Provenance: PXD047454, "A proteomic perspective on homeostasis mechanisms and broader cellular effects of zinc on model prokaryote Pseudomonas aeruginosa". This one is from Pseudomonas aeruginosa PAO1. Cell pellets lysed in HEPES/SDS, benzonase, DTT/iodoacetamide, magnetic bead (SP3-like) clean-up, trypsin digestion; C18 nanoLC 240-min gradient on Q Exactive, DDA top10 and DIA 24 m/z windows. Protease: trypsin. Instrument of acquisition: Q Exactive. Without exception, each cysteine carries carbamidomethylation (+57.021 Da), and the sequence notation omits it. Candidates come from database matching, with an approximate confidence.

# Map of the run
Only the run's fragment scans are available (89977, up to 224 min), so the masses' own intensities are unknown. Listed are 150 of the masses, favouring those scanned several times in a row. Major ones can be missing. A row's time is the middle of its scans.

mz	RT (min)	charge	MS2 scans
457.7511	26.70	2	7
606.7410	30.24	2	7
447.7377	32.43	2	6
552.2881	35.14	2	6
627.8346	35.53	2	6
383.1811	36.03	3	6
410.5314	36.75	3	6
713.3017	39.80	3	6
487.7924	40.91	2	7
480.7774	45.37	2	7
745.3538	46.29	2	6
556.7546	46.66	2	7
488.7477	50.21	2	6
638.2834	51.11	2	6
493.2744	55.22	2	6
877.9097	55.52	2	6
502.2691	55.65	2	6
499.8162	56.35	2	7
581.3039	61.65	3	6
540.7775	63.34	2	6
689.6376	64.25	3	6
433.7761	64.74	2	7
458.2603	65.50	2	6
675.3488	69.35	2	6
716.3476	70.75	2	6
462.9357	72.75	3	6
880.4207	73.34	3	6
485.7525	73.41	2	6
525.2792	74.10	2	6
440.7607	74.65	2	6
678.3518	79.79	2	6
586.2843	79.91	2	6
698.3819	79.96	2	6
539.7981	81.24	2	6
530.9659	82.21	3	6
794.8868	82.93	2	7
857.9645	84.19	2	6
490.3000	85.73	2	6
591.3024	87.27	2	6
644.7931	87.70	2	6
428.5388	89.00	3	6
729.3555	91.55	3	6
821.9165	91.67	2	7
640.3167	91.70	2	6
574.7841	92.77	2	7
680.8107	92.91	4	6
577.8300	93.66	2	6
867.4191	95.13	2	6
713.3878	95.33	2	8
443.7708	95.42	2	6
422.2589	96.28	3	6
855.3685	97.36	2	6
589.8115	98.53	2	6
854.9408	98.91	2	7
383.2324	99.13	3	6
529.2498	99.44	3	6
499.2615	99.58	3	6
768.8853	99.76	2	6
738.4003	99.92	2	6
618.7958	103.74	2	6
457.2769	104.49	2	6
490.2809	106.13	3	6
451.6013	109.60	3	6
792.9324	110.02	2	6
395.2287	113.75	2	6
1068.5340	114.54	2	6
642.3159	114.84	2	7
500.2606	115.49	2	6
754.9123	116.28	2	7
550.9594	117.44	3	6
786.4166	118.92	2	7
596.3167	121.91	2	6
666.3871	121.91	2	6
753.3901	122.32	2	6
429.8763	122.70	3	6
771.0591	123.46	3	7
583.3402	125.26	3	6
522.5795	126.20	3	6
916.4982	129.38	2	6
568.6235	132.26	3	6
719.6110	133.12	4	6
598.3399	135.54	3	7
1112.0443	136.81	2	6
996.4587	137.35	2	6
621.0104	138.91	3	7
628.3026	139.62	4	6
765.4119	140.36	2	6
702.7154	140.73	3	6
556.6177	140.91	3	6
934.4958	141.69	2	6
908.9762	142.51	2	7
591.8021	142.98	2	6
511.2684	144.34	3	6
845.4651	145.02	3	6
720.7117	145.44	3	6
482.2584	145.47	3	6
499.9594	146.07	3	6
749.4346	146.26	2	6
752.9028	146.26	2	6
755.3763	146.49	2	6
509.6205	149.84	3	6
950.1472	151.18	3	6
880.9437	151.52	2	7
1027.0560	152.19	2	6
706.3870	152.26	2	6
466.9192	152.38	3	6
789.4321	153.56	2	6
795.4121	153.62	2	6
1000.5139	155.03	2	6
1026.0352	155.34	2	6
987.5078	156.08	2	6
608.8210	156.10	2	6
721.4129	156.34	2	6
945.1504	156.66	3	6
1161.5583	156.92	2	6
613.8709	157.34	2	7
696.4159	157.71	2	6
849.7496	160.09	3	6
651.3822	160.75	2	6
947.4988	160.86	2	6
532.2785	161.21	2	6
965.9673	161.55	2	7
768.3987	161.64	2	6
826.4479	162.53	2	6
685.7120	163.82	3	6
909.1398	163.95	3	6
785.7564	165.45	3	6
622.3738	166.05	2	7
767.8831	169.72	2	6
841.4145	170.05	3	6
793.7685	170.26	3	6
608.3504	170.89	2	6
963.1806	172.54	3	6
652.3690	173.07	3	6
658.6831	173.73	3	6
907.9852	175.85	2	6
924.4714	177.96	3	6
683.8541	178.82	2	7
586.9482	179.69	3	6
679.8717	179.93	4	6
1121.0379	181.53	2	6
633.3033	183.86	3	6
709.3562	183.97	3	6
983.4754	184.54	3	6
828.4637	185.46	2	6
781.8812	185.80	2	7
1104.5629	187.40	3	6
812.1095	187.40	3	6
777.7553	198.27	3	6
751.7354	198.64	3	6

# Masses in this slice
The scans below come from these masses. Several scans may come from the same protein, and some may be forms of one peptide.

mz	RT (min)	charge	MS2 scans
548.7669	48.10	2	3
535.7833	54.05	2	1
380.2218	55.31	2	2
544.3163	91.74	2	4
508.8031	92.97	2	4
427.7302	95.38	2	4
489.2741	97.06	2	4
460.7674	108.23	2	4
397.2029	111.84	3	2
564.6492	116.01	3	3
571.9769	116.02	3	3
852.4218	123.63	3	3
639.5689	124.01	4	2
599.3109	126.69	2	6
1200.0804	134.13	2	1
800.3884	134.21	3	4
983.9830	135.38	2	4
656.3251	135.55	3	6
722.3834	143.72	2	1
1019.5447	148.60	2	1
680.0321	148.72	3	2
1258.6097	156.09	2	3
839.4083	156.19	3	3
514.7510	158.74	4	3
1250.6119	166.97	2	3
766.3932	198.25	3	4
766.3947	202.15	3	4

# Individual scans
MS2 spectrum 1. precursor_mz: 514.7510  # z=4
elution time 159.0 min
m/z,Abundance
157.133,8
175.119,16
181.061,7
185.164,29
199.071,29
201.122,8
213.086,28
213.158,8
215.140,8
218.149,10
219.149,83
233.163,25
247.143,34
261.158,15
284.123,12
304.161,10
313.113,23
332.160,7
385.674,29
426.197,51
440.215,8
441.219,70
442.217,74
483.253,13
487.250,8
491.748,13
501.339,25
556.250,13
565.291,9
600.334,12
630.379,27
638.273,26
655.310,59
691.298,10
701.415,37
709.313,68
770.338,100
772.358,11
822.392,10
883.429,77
Possible identities: not identified

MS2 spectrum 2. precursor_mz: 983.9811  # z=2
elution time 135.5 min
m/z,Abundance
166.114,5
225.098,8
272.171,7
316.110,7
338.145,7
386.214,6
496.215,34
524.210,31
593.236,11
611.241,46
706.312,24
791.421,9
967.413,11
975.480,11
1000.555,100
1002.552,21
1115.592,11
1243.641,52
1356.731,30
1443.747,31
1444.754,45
Possible identities:
  ADEAHSIGADPLAGYLNPR - 0.90
Protein: Biotin carboxylase (PA5436, Q9HTD0)
Peak labels: 225.098 int HS; 272.171 y2; 316.110 b3; 338.145 int EAH; 386.214 y3; 496.215 a5; 524.210 b5; 593.236 b6-H2O; 611.241 b6; 706.312 b7-H2O; 967.413 b10; 975.480 parent-NH3++; 1000.555 y9; 1115.592 y10; 1243.641 y12; 1356.731 y13; 1443.747 y14; 1444.754 y14 M+1

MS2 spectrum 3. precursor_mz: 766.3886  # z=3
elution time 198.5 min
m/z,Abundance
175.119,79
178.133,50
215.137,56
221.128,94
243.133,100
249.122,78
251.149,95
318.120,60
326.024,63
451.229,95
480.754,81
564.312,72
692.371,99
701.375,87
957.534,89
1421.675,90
Possible identities:
  HIEAQILADSFGNTVHLFER - 0.90
Protein: Biotin carboxylase (PA5436, Q9HTD0)
Peak labels: 175.119 y1; 215.137 int IE-CO; 243.133 int IE; 251.149 b2; 451.229 b4; 564.312 y4; 692.371 b6; 701.375 y5; 1421.675 y12

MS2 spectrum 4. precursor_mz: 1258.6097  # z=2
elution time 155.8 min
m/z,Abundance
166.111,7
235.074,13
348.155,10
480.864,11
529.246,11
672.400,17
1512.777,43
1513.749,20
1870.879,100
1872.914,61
Possible identities:
  SM[+15.9949]IAAGVPCTPGTEGNVADLAEALR - 0.60
Protein: Biotin carboxylase (PA5436, Q9HTD0), if the peptide is right
Peak labels: 235.074 b2; 348.155 b3; 529.246 b6-H2O; 672.400 y6; 1512.777 y15; 1870.879 y18

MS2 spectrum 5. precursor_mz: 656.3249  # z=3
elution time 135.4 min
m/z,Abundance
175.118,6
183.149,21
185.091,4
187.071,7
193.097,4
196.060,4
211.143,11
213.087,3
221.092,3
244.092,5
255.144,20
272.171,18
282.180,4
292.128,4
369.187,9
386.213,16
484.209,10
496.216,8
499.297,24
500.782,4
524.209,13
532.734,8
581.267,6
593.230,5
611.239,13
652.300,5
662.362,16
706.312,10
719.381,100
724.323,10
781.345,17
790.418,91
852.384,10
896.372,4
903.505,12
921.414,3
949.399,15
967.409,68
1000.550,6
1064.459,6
Same neutral mass as scan 2, in a different charge state and at about the same time. Shared peaks include scan 2's b5, b6, b10, y2, y3 and y9.
Possible identities:
  ADEAHSIGADPLAGYLNPR - 0.99
Protein: Biotin carboxylase (PA5436, Q9HTD0)
Peak labels: 175.118 y1; 183.149 int PL-CO; 185.091 int DP-CO; 187.071 b2; 193.097 int GY-CO; 211.143 int PL; 213.087 int DP; 221.092 int GY; 244.092 int GAD; 255.144 y2-NH3; 272.171 y2; 282.180 int PLA; 292.128 int AGY; 369.187 y3-NH3; 386.213 y3; 484.209 b10++; 496.216 a5; 499.297 y4; 500.782 y9++; 524.209 b5; 532.734 b11++; 593.230 b6-H2O; 611.239 b6; 662.362 y5; 706.312 b7-H2O; 719.381 y6; 724.323 b7; 781.345 b8; 790.418 y7; 852.384 b9; 903.505 y8; 949.399 b10-H2O; 967.409 b10; 1000.550 y9; 1064.459 b11

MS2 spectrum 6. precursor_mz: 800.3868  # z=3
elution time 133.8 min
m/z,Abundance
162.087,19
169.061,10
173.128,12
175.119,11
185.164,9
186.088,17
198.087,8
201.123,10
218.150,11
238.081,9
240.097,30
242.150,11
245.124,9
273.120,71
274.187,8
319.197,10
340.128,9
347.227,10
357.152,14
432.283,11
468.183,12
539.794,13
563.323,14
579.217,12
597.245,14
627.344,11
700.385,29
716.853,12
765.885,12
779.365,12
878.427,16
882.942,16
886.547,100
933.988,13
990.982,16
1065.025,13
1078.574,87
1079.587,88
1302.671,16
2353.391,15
Possible identities:
  SGQFNTSFVESHPELTQYSIK - 0.90
Protein: Biotin carboxylase (PA5436, Q9HTD0)
Peak labels: 245.124 a3; 273.120 b3; 347.227 y3; 539.794 y9++; 765.885 y13++; 882.942 y15++; 1078.574 y9; 1079.587 y9 M+1; 1302.671 y11

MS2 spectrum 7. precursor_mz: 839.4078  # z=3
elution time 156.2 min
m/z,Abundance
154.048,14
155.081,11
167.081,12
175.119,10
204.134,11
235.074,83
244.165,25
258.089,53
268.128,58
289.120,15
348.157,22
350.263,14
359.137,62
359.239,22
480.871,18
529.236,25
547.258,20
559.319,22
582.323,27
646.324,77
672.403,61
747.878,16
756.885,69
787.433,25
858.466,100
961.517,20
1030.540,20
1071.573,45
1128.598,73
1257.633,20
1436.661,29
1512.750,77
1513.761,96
Possible identities:
  SM[+15.9949]IAAGVPCTPGTEGNVADLAEALR - 0.99
Protein: Biotin carboxylase (PA5436, Q9HTD0)
Peak labels: 155.081 int PG; 175.119 y1; 235.074 b2; 258.089 int PC; 348.157 b3; 359.137 int PCT; 359.239 y3; 547.258 b6; 559.319 y5; 582.323 b7-CH4SO; 646.324 b7; 672.403 y6; 747.878 y15-H2O++; 756.885 y15++; 787.433 y7; 858.466 y8; 1071.573 y10; 1128.598 y11; 1257.633 y12; 1512.750 y15; 1513.761 y15 M+1

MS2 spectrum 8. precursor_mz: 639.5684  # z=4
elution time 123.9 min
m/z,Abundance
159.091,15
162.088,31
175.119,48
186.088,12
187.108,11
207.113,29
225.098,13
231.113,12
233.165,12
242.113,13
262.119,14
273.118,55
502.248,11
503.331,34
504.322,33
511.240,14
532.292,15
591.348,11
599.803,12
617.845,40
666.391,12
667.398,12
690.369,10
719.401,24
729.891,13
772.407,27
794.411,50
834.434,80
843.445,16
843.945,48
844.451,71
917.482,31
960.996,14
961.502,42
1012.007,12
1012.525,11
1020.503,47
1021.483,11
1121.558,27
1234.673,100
Compared with scan 6, this peptide measures about 156.11 Da heavier. The peaks in common include that scan's b3. Moved by the same mass, divided by the ion's charge: scan 6's y3 to 503.331 (y4 here), y9 to 1234.673 (y10 here), y9++ to 617.845 (y10++ here), y13++ to 843.945 (y14++ here), y15++ to 960.996 (y16++ here).
Possible identities:
  SGQFNTSFVESHPELTQYSIKR - 0.90
Protein: Biotin carboxylase (PA5436, Q9HTD0)
Peak labels: 175.119 y1; 186.088 int GQ; 225.098 int SH; 262.119 int FN; 273.118 b3; 503.331 y4; 617.845 y10++; 666.391 y5; 729.891 y12++; 794.411 y13++; 843.945 y14++; 844.451 y14++ M+1; 917.482 y15++; 960.996 y16++; 1234.673 y10

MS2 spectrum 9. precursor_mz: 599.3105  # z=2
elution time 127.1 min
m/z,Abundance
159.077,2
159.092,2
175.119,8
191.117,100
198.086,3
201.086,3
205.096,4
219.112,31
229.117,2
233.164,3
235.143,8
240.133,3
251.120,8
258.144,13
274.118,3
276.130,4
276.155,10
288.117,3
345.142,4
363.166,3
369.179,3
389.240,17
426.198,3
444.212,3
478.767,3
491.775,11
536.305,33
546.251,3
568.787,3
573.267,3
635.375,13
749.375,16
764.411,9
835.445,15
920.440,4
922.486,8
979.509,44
Possible identities:
  AFGSAEVFLEK - 0.99
Protein: Biotin carboxylase (PA5436, Q9HTD0)
Peak labels: 159.077 int SA; 191.117 a2; 201.086 int AE; 205.096 int FG; 219.112 b2; 229.117 int EV; 258.144 y2-H2O; 276.130 b3; 276.155 y2; 288.117 int SAE; 345.142 int GSAE; 363.166 b4; 389.240 y3; 536.305 y4; 635.375 y5; 764.411 y6; 835.445 y7; 922.486 y8; 979.509 y9

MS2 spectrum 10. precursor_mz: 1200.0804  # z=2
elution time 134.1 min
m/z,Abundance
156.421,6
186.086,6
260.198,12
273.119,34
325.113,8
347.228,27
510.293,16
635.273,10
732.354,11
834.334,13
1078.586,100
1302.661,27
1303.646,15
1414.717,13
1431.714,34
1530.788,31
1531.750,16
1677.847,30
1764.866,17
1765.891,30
Same neutral mass as scan 6, at another charge and at about the same time. The peaks in common include scan 6's b3, y3, y9 and y11.
Possible identities:
  SGQFNTSFVESHPELTQYSIK - 0.99
Protein: Biotin carboxylase (PA5436, Q9HTD0)
Peak labels: 186.086 int GQ; 260.198 y2; 273.119 b3; 347.228 y3; 510.293 y4; 635.273 b6; 732.354 int PELTQY; 1078.586 y9; 1302.661 y11; 1431.714 y12; 1530.788 y13; 1677.847 y14; 1764.866 y15

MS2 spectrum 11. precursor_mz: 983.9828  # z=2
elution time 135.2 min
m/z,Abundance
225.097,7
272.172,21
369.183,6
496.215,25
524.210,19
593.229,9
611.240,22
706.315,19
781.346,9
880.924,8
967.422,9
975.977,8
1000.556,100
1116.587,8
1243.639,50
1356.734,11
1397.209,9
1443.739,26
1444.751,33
The same neutral mass as scan 5, in a different charge state and at about the same time. Recurring here: scan 5's b5, b6, b8, y2 and y9.
Possible identities:
  ADEAHSIGADPLAGYLNPR - 0.90
Protein: Biotin carboxylase (PA5436, Q9HTD0)
Peak labels: 225.097 int HS; 272.172 y2; 496.215 a5; 524.210 b5; 593.229 b6-H2O; 611.240 b6; 706.315 b7-H2O; 781.346 b8; 1000.556 y9; 1243.639 y12; 1356.734 y13

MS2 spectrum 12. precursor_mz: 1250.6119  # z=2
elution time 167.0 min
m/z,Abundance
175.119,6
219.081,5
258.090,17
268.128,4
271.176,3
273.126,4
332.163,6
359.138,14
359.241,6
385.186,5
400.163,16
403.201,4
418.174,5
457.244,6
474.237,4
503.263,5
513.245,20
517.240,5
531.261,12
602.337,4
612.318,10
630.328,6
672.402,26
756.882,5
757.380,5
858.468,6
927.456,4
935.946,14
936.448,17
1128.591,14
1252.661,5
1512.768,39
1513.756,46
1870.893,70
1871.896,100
Relative to scan 7, this peptide measures about 15.99 Da lighter. The peaks in common include scan 7's y1, y3, y6, y8, y11, y15 and y15++. Shifted by that mass: scan 7's b2 to 219.081, b3 to 332.163, b6 to 531.261, b7 to 630.328.
Possible identities:
  SMIAAGVPCTPGTEGNVADLAEALR - 0.99
Protein: Biotin carboxylase (PA5436, Q9HTD0)
Peak labels: 175.119 y1; 219.081 b2; 258.090 int PC; 271.176 y2-NH3; 332.163 b3; 359.138 int PCT; 359.241 y3; 385.186 b4-H2O; 403.201 b4; 474.237 b5; 503.263 a6; 513.245 b6-H2O; 531.261 b6; 602.337 a7; 612.318 b7-H2O; 630.328 b7; 672.402 y6; 756.882 y15++; 757.380 y15++ M+1; 858.468 y8; 935.946 y18++; 936.448 y18++ M+1; 1128.591 y11; 1512.768 y15; 1870.893 y18; 1871.896 y18 M+1

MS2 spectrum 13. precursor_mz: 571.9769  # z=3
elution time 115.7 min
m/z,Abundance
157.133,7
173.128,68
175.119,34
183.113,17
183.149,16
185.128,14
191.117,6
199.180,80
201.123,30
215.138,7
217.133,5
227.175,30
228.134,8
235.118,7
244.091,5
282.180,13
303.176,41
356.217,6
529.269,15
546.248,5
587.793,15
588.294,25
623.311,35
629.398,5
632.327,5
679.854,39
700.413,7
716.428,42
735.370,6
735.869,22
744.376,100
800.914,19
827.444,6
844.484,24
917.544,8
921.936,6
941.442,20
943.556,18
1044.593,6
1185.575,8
Possible identities:
  LIEIAPSPQLTPEQR with a sodium ion in place of a proton (+21.982 Da) (unlocalised) - 0.90
Protein: Biotin carboxylase (PA5436, Q9HTD0)
Peak labels: 157.133 int IA-CO; 175.119 y1; 185.128 int IA; 199.180 a2; 215.138 int LT; 227.175 b2; 282.180 int IAP; 303.176 y2; 356.217 b3; 587.793 y10++; 623.311 y11++; 679.854 y12++; 735.370 y13-H2O++; 735.869 y13-NH3++; 744.376 y13++; 800.914 y14++

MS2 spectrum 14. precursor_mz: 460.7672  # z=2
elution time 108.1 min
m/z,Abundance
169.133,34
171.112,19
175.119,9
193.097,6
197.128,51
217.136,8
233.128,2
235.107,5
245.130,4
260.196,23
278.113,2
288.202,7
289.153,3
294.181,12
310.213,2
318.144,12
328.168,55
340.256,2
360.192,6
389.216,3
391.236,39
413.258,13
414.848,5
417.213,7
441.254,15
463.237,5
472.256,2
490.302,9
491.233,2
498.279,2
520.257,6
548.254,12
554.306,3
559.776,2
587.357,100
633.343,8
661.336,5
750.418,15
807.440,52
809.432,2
Possible identities:
  IGYPVMLK - 0.99
Protein: Biotin carboxylase (PA5436, Q9HTD0)
Peak labels: 169.133 int PV-CO; 171.112 b2; 197.128 int PV; 217.136 int ML-CO; 245.130 int ML; 260.196 y2; 294.181 y5++; 318.144 int GYP; 328.168 int PVM; 360.192 int YPV; 391.236 y3; 417.213 int GYPV; 441.254 int PVML; 490.302 y4; 491.233 int YPVM; 587.357 y5; 633.343 a6; 661.336 b6; 750.418 y6; 807.440 y7

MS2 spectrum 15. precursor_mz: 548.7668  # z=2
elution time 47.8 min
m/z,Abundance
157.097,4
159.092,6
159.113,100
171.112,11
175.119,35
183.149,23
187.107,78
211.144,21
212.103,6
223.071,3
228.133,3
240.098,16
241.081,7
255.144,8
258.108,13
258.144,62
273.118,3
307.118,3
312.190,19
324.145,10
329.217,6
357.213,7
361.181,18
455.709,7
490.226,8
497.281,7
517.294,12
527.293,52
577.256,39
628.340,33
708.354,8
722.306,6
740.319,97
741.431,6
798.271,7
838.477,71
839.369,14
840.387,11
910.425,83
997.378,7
Possible identities:
  SVAVYSEADR - 0.99
Protein: Biotin carboxylase (PA5436, Q9HTD0)
Peak labels: 159.113 a2; 171.112 int VA; 175.119 y1; 187.107 b2; 258.144 b3; 273.118 y2-NH3; 329.217 a4; 357.213 b4; 361.181 y3; 490.226 y4; 577.256 y5; 722.306 y6-H2O; 740.319 y6; 910.425 y8

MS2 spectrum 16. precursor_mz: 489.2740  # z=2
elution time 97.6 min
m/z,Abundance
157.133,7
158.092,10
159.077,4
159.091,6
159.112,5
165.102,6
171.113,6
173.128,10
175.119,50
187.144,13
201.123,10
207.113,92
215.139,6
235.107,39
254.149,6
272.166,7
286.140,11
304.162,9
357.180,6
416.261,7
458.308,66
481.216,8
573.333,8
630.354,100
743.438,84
Possible identities:
  AYIGDLAVR - 0.99
Protein: Biotin carboxylase (PA5436, Q9HTD0)
Peak labels: 158.092 y1-NH3; 171.113 int IG; 175.119 y1; 207.113 a2; 235.107 b2; 286.140 int IGD; 458.308 y4; 573.333 y5; 630.354 y6; 743.438 y7

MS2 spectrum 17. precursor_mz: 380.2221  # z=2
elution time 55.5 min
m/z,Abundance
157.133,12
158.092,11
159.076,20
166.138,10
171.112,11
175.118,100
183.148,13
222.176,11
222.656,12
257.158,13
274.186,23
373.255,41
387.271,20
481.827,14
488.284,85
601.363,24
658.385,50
Possible identities:
  TGIDVVR - 0.80
  TGLDVVR - 0.20
These differ only by I and L, which have the same mass.
Protein: Biotin carboxylase (PA5436, Q9HTD0)
Peak labels, taking the likeliest candidate: 158.092 y1-NH3; 159.076 b2; 171.112 int GI; 175.118 y1; 257.158 y2-NH3; 274.186 y2; 373.255 y3; 488.284 y4; 601.363 y5; 658.385 y6

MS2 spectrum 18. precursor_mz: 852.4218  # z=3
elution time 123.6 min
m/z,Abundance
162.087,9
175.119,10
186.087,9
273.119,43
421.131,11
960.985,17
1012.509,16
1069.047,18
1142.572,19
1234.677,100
Same neutral mass as scan 8, at another charge and at about the same time. Shared peaks include scan 8's b3, y1, y10 and y16++.
Possible identities:
  SGQFNTSFVESHPELTQYSIKR - 0.60
Protein: Biotin carboxylase (PA5436, Q9HTD0), if the peptide is right
Peak labels: 175.119 y1; 186.087 int GQ; 273.119 b3; 960.985 y16++; 1234.677 y10

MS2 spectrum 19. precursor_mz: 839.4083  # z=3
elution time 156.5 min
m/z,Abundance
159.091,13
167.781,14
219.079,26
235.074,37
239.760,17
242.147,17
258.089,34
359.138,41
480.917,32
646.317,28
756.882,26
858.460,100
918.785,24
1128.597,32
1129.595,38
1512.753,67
The same precursor as scan 7 and at about the same time. The peaks in common include scan 7's b2, b7, y8, y11, y15 and y15++.
Possible identities:
  SM[+15.9949]IAAGVPCTPGTEGNVADLAEALR - 0.60
Protein: Biotin carboxylase (PA5436, Q9HTD0), if the peptide is right
Peak labels: 235.074 b2; 258.089 int PC; 359.138 int PCT; 646.317 b7; 756.882 y15++; 858.460 y8; 1128.597 y11; 1129.595 y11 M+1; 1512.753 y15

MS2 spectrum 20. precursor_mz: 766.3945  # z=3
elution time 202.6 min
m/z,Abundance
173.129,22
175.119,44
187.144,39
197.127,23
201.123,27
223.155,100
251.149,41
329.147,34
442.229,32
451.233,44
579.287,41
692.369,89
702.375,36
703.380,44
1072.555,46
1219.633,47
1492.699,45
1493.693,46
Same precursor as scan 3, but 4 min later. Shared peaks include that scan's b2, b4, b6 and y1.
Possible identities:
  HIEAQILADSFGNTVHLFER - 0.90
Protein: Biotin carboxylase (PA5436, Q9HTD0)
Peak labels: 173.129 int TV-CO; 175.119 y1; 201.123 int TV; 223.155 a2; 251.149 b2; 329.147 int EAQ; 442.229 int IEAQ; 451.233 b4; 579.287 b5; 692.369 b6; 1072.555 y9; 1219.633 y10; 1492.699 y13; 1493.693 y13 M+1

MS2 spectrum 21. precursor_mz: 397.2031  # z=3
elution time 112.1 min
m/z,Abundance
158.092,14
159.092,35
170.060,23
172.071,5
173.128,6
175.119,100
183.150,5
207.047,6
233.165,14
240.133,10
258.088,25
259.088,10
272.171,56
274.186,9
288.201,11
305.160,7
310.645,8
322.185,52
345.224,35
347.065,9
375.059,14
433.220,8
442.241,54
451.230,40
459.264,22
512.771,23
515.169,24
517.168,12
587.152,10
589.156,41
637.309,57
Possible identities: unknown

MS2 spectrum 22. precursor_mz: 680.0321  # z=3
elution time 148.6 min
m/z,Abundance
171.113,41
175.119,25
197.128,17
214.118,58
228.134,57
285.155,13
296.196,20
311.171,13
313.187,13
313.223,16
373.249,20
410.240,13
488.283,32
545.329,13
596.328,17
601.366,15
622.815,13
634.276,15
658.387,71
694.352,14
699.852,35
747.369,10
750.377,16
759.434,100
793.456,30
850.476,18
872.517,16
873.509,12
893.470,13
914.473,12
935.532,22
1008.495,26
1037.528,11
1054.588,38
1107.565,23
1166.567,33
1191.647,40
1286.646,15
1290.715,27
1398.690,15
Possible identities:
  VQVEHTITEEITGIDVVR - 0.99
Protein: Biotin carboxylase (PA5436, Q9HTD0)
Peak labels: 175.119 y1; 228.134 b2; 488.283 y4; 601.366 y5; 658.387 y6; 694.352 b6; 759.434 y7; 872.517 y8; 1037.528 b9; 1166.567 b10
Further peaks fit a co-eluting peptide: VNVIDTPGHVDFTIEVER (3+), giving 214.118 b2; 313.187 b3; 893.470 y7; 1008.495 y8; 1107.565 y9; 1398.690 y12

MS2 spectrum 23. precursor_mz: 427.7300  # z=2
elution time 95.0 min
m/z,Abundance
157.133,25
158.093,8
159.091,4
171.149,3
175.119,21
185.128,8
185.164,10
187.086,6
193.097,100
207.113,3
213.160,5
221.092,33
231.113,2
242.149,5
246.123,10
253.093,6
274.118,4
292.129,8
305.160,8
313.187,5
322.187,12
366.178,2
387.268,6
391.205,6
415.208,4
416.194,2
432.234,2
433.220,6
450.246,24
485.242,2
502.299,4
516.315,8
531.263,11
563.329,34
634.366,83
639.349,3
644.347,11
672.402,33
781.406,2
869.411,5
Possible identities:
  GYALQFR - 0.99
Protein: Biotin carboxylase (PA5436, Q9HTD0)
Peak labels: 157.133 int AL-CO; 158.093 y1-NH3; 175.119 y1; 185.128 int AL; 193.097 a2; 221.092 b2; 242.149 int LQ; 274.118 b3-H2O; 292.129 b3; 305.160 y2-NH3; 313.187 int ALQ; 322.187 y2; 432.234 y3-H2O; 433.220 y3-NH3; 450.246 y3; 563.329 y4; 634.366 y5

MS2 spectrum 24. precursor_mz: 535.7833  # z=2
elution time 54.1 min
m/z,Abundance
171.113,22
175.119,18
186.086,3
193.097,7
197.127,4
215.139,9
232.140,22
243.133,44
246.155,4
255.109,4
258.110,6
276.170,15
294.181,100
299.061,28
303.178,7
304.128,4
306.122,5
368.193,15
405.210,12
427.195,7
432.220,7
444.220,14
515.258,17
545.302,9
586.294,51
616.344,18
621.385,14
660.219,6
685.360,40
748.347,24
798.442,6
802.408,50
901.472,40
Possible identities:
  GAGSLVAAPDGR - 0.99
Protein: Bifunctional NAD(P)H-hydrate repair enzyme (nnrD, Q9HUL5)
Peak labels: 175.119 y1; 186.086 b3; 232.140 y2; 255.109 b4-H2O; 368.193 b5-H2O; 427.195 y4-NH3; 444.220 y4; 515.258 y5; 586.294 y6; 685.360 y7; 798.442 y8

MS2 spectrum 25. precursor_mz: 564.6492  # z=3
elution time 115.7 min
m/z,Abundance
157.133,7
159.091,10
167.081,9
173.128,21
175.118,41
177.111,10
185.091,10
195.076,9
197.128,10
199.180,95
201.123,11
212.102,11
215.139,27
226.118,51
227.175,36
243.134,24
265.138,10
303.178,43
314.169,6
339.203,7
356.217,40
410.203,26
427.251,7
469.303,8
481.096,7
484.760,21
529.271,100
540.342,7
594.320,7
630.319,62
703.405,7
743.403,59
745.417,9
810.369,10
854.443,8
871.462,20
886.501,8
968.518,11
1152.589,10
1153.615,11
Relative to scan 13, the neutral mass is about 21.98 Da lighter. Recurring here: scan 13's b2, b3, y1 and y2.
Possible identities:
  LIEIAPSPQLTPEQR - 0.99
Protein: Biotin carboxylase (PA5436, Q9HTD0)
Peak labels: 167.081 int PS-H2O; 175.118 y1; 185.091 int PS; 197.128 int LT-H2O; 199.180 a2; 215.139 int LT; 226.118 int PQ; 227.175 b2; 243.134 int IE; 265.138 y4++; 303.178 y2; 314.169 int EIA; 339.203 int PQL; 356.217 b3; 410.203 int PSPQ; 427.251 int IEIA; 469.303 b4; 484.760 y8++; 529.271 y4; 540.342 b5; 630.319 y5; 743.403 y6; 854.443 y7-NH3; 871.462 y7; 968.518 y8; 1152.589 y10

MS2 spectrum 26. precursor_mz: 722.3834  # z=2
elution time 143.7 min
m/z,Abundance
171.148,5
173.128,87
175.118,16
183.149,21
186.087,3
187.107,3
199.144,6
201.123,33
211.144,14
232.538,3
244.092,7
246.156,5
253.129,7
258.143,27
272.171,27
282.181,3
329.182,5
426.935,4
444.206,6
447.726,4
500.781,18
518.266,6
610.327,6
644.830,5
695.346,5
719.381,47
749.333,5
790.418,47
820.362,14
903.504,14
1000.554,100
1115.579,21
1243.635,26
Compared with scan 2, the neutral mass is about 523.20 Da lighter. Shared peaks include scan 2's y2, y9, y10 and y12. Moved by the same mass: that scan's b10 to 444.206 (b5 here).
Possible identities:
  SIGADPLAGYLNPR - 0.99
Protein: Biotin carboxylase (PA5436, Q9HTD0)
Peak labels: 173.128 a2; 175.118 y1; 183.149 int PL-CO; 201.123 b2; 211.144 int PL; 244.092 int GAD; 258.143 b3; 272.171 y2; 282.181 int PLA; 329.182 b4; 444.206 b5; 500.781 y9++; 719.381 y6; 790.418 y7; 903.504 y8; 1000.554 y9; 1115.579 y10; 1243.635 y12

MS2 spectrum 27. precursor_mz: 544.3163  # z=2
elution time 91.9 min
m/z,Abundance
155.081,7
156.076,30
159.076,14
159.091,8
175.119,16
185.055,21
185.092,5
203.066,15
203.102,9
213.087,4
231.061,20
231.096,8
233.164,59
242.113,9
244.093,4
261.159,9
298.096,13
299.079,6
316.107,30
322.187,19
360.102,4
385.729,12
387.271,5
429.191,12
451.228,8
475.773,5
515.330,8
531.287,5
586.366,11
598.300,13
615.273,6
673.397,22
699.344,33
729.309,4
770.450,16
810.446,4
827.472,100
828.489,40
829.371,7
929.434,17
Possible identities:
  FIGPSAQVIR - 0.99
Protein: Biotin carboxylase (PA5436, Q9HTD0)
Peak labels: 155.081 int GP; 175.119 y1; 185.092 int PS; 233.164 a2; 242.113 int GPS; 261.159 b2; 385.729 y7++; 387.271 y3; 515.330 y4; 586.366 y5; 673.397 y6; 770.450 y7; 810.446 y8-NH3; 827.472 y8
Further peaks fit a co-eluting peptide: SATETFEFR (2+), giving 159.076 b2; 322.187 y2; 451.228 y3; 598.300 y4; 699.344 y5; 929.434 y7

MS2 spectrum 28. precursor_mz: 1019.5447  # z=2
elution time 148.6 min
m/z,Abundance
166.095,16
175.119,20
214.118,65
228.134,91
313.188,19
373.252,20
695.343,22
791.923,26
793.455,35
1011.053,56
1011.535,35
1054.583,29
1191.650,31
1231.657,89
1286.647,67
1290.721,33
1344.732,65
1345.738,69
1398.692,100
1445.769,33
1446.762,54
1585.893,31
Possible identities:
  VQVEHTITEEITGIDVVR - 0.90
Protein: Biotin carboxylase (PA5436, Q9HTD0)
Peak labels: 175.119 y1; 228.134 b2; 373.252 y3; 791.923 y14++; 1231.657 y11; 1344.732 y12; 1345.738 y12 M+1; 1445.769 y13; 1446.762 y13 M+1

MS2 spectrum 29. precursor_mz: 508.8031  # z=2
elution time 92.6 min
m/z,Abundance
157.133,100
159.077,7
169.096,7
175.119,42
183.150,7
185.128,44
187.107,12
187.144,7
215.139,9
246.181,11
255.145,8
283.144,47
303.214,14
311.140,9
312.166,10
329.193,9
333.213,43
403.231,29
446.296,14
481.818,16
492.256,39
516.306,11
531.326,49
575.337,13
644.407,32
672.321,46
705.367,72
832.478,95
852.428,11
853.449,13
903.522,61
Possible identities:
  IASGLELSVK - 0.99
Protein: Biotin carboxylase (PA5436, Q9HTD0)
Peak labels: 157.133 a2; 159.077 int AS; 169.096 int SV-H2O; 185.128 b2; 187.107 int SV; 246.181 y2; 333.213 y3; 446.296 y4; 575.337 y5; 832.478 y8; 903.522 y9

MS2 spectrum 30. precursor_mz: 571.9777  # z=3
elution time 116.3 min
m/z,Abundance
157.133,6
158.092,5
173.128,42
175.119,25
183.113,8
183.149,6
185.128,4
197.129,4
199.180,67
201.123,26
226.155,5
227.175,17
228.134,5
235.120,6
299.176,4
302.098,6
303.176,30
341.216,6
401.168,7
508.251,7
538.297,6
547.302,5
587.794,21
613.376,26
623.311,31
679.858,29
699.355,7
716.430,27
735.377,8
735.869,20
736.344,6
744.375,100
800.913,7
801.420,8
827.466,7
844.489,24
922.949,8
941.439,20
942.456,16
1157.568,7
The same precursor as scan 13. Shared peaks include that scan's b2, y1, y2, y10++, y11++, y12++, y13++ and y14++.
Possible identities:
  LIEIAPSPQLTPEQR + a sodium ion in place of a proton (+21.982 Da) (site open) - 0.90
Protein: Biotin carboxylase (PA5436, Q9HTD0)
Peak labels: 157.133 int IA-CO; 158.092 y1-NH3; 175.119 y1; 185.128 int IA; 199.180 a2; 227.175 b2; 303.176 y2; 587.794 y10++; 623.311 y11++; 679.858 y12++; 735.377 y13-H2O++; 735.869 y13-NH3++; 744.375 y13++; 800.913 y14++; 801.420 y14++ M+1

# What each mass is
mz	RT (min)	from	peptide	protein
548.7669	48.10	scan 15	SVAVYSEADR	Biotin carboxylase (Q9HTD0)
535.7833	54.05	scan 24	GAGSLVAAPDGR	nnrD
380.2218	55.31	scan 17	TGIDVVR (I or L uncertain)	Biotin carboxylase (Q9HTD0)
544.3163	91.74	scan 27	FIGPSAQVIR	Biotin carboxylase (Q9HTD0)
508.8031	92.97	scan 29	IASGLELSVK	Biotin carboxylase (Q9HTD0)
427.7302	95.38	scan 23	GYALQFR	Biotin carboxylase (Q9HTD0)
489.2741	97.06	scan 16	AYIGDLAVR	Biotin carboxylase (Q9HTD0)
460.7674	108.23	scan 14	IGYPVMLK	Biotin carboxylase (Q9HTD0)
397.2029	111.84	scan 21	not assigned	-
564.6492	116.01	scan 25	LIEIAPSPQLTPEQR	Biotin carboxylase (Q9HTD0)
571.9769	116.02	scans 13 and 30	LIEIAPSPQLTPEQR and a sodium ion in place of a proton (+21.982 Da), position not fixed by the fragments	Biotin carboxylase (Q9HTD0)
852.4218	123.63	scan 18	SGQFNTSFVESHPELTQYSIKR (uncertain)	Biotin carboxylase (Q9HTD0), if the peptide is right
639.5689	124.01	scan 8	SGQFNTSFVESHPELTQYSIKR	Biotin carboxylase (Q9HTD0)
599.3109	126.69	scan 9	AFGSAEVFLEK	Biotin carboxylase (Q9HTD0)
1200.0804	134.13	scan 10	SGQFNTSFVESHPELTQYSIK	Biotin carboxylase (Q9HTD0)
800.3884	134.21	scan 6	SGQFNTSFVESHPELTQYSIK	Biotin carboxylase (Q9HTD0)
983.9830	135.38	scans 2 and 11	ADEAHSIGADPLAGYLNPR	Biotin carboxylase (Q9HTD0)
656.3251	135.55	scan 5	ADEAHSIGADPLAGYLNPR	Biotin carboxylase (Q9HTD0)
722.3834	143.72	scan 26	SIGADPLAGYLNPR	Biotin carboxylase (Q9HTD0)
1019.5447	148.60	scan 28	VQVEHTITEEITGIDVVR	Biotin carboxylase (Q9HTD0)
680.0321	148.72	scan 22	VQVEHTITEEITGIDVVR	Biotin carboxylase (Q9HTD0)
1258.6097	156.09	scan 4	SM[+15.9949]IAAGVPCTPGTEGNVADLAEALR (uncertain)	Biotin carboxylase (Q9HTD0), if the peptide is right
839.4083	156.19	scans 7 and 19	SM[+15.9949]IAAGVPCTPGTEGNVADLAEALR	Biotin carboxylase (Q9HTD0)
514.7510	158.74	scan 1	not assigned	-
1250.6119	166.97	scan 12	SMIAAGVPCTPGTEGNVADLAEALR	Biotin carboxylase (Q9HTD0)
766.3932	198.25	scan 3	HIEAQILADSFGNTVHLFER	Biotin carboxylase (Q9HTD0)
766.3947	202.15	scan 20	HIEAQILADSFGNTVHLFER	Biotin carboxylase (Q9HTD0)

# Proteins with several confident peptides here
- Scans 2, 3, 5, 6, 7, 8, 9, 10, 11, 12, 13, 14, 15, 16, 17, 20, 22, 23, 25, 26, 27, 28, 29 and 30: 16 peptides of Biotin carboxylase (PA5436, Q9HTD0). These scans cover residues 28-37, 45-63, 101-110, 121-145, 150-157, 190-200, 207-226, 237-260, 291-308, 313-322, 330-336 and 431-452 of its 471 residues. Scans 4, 18 and 19 may belong here too.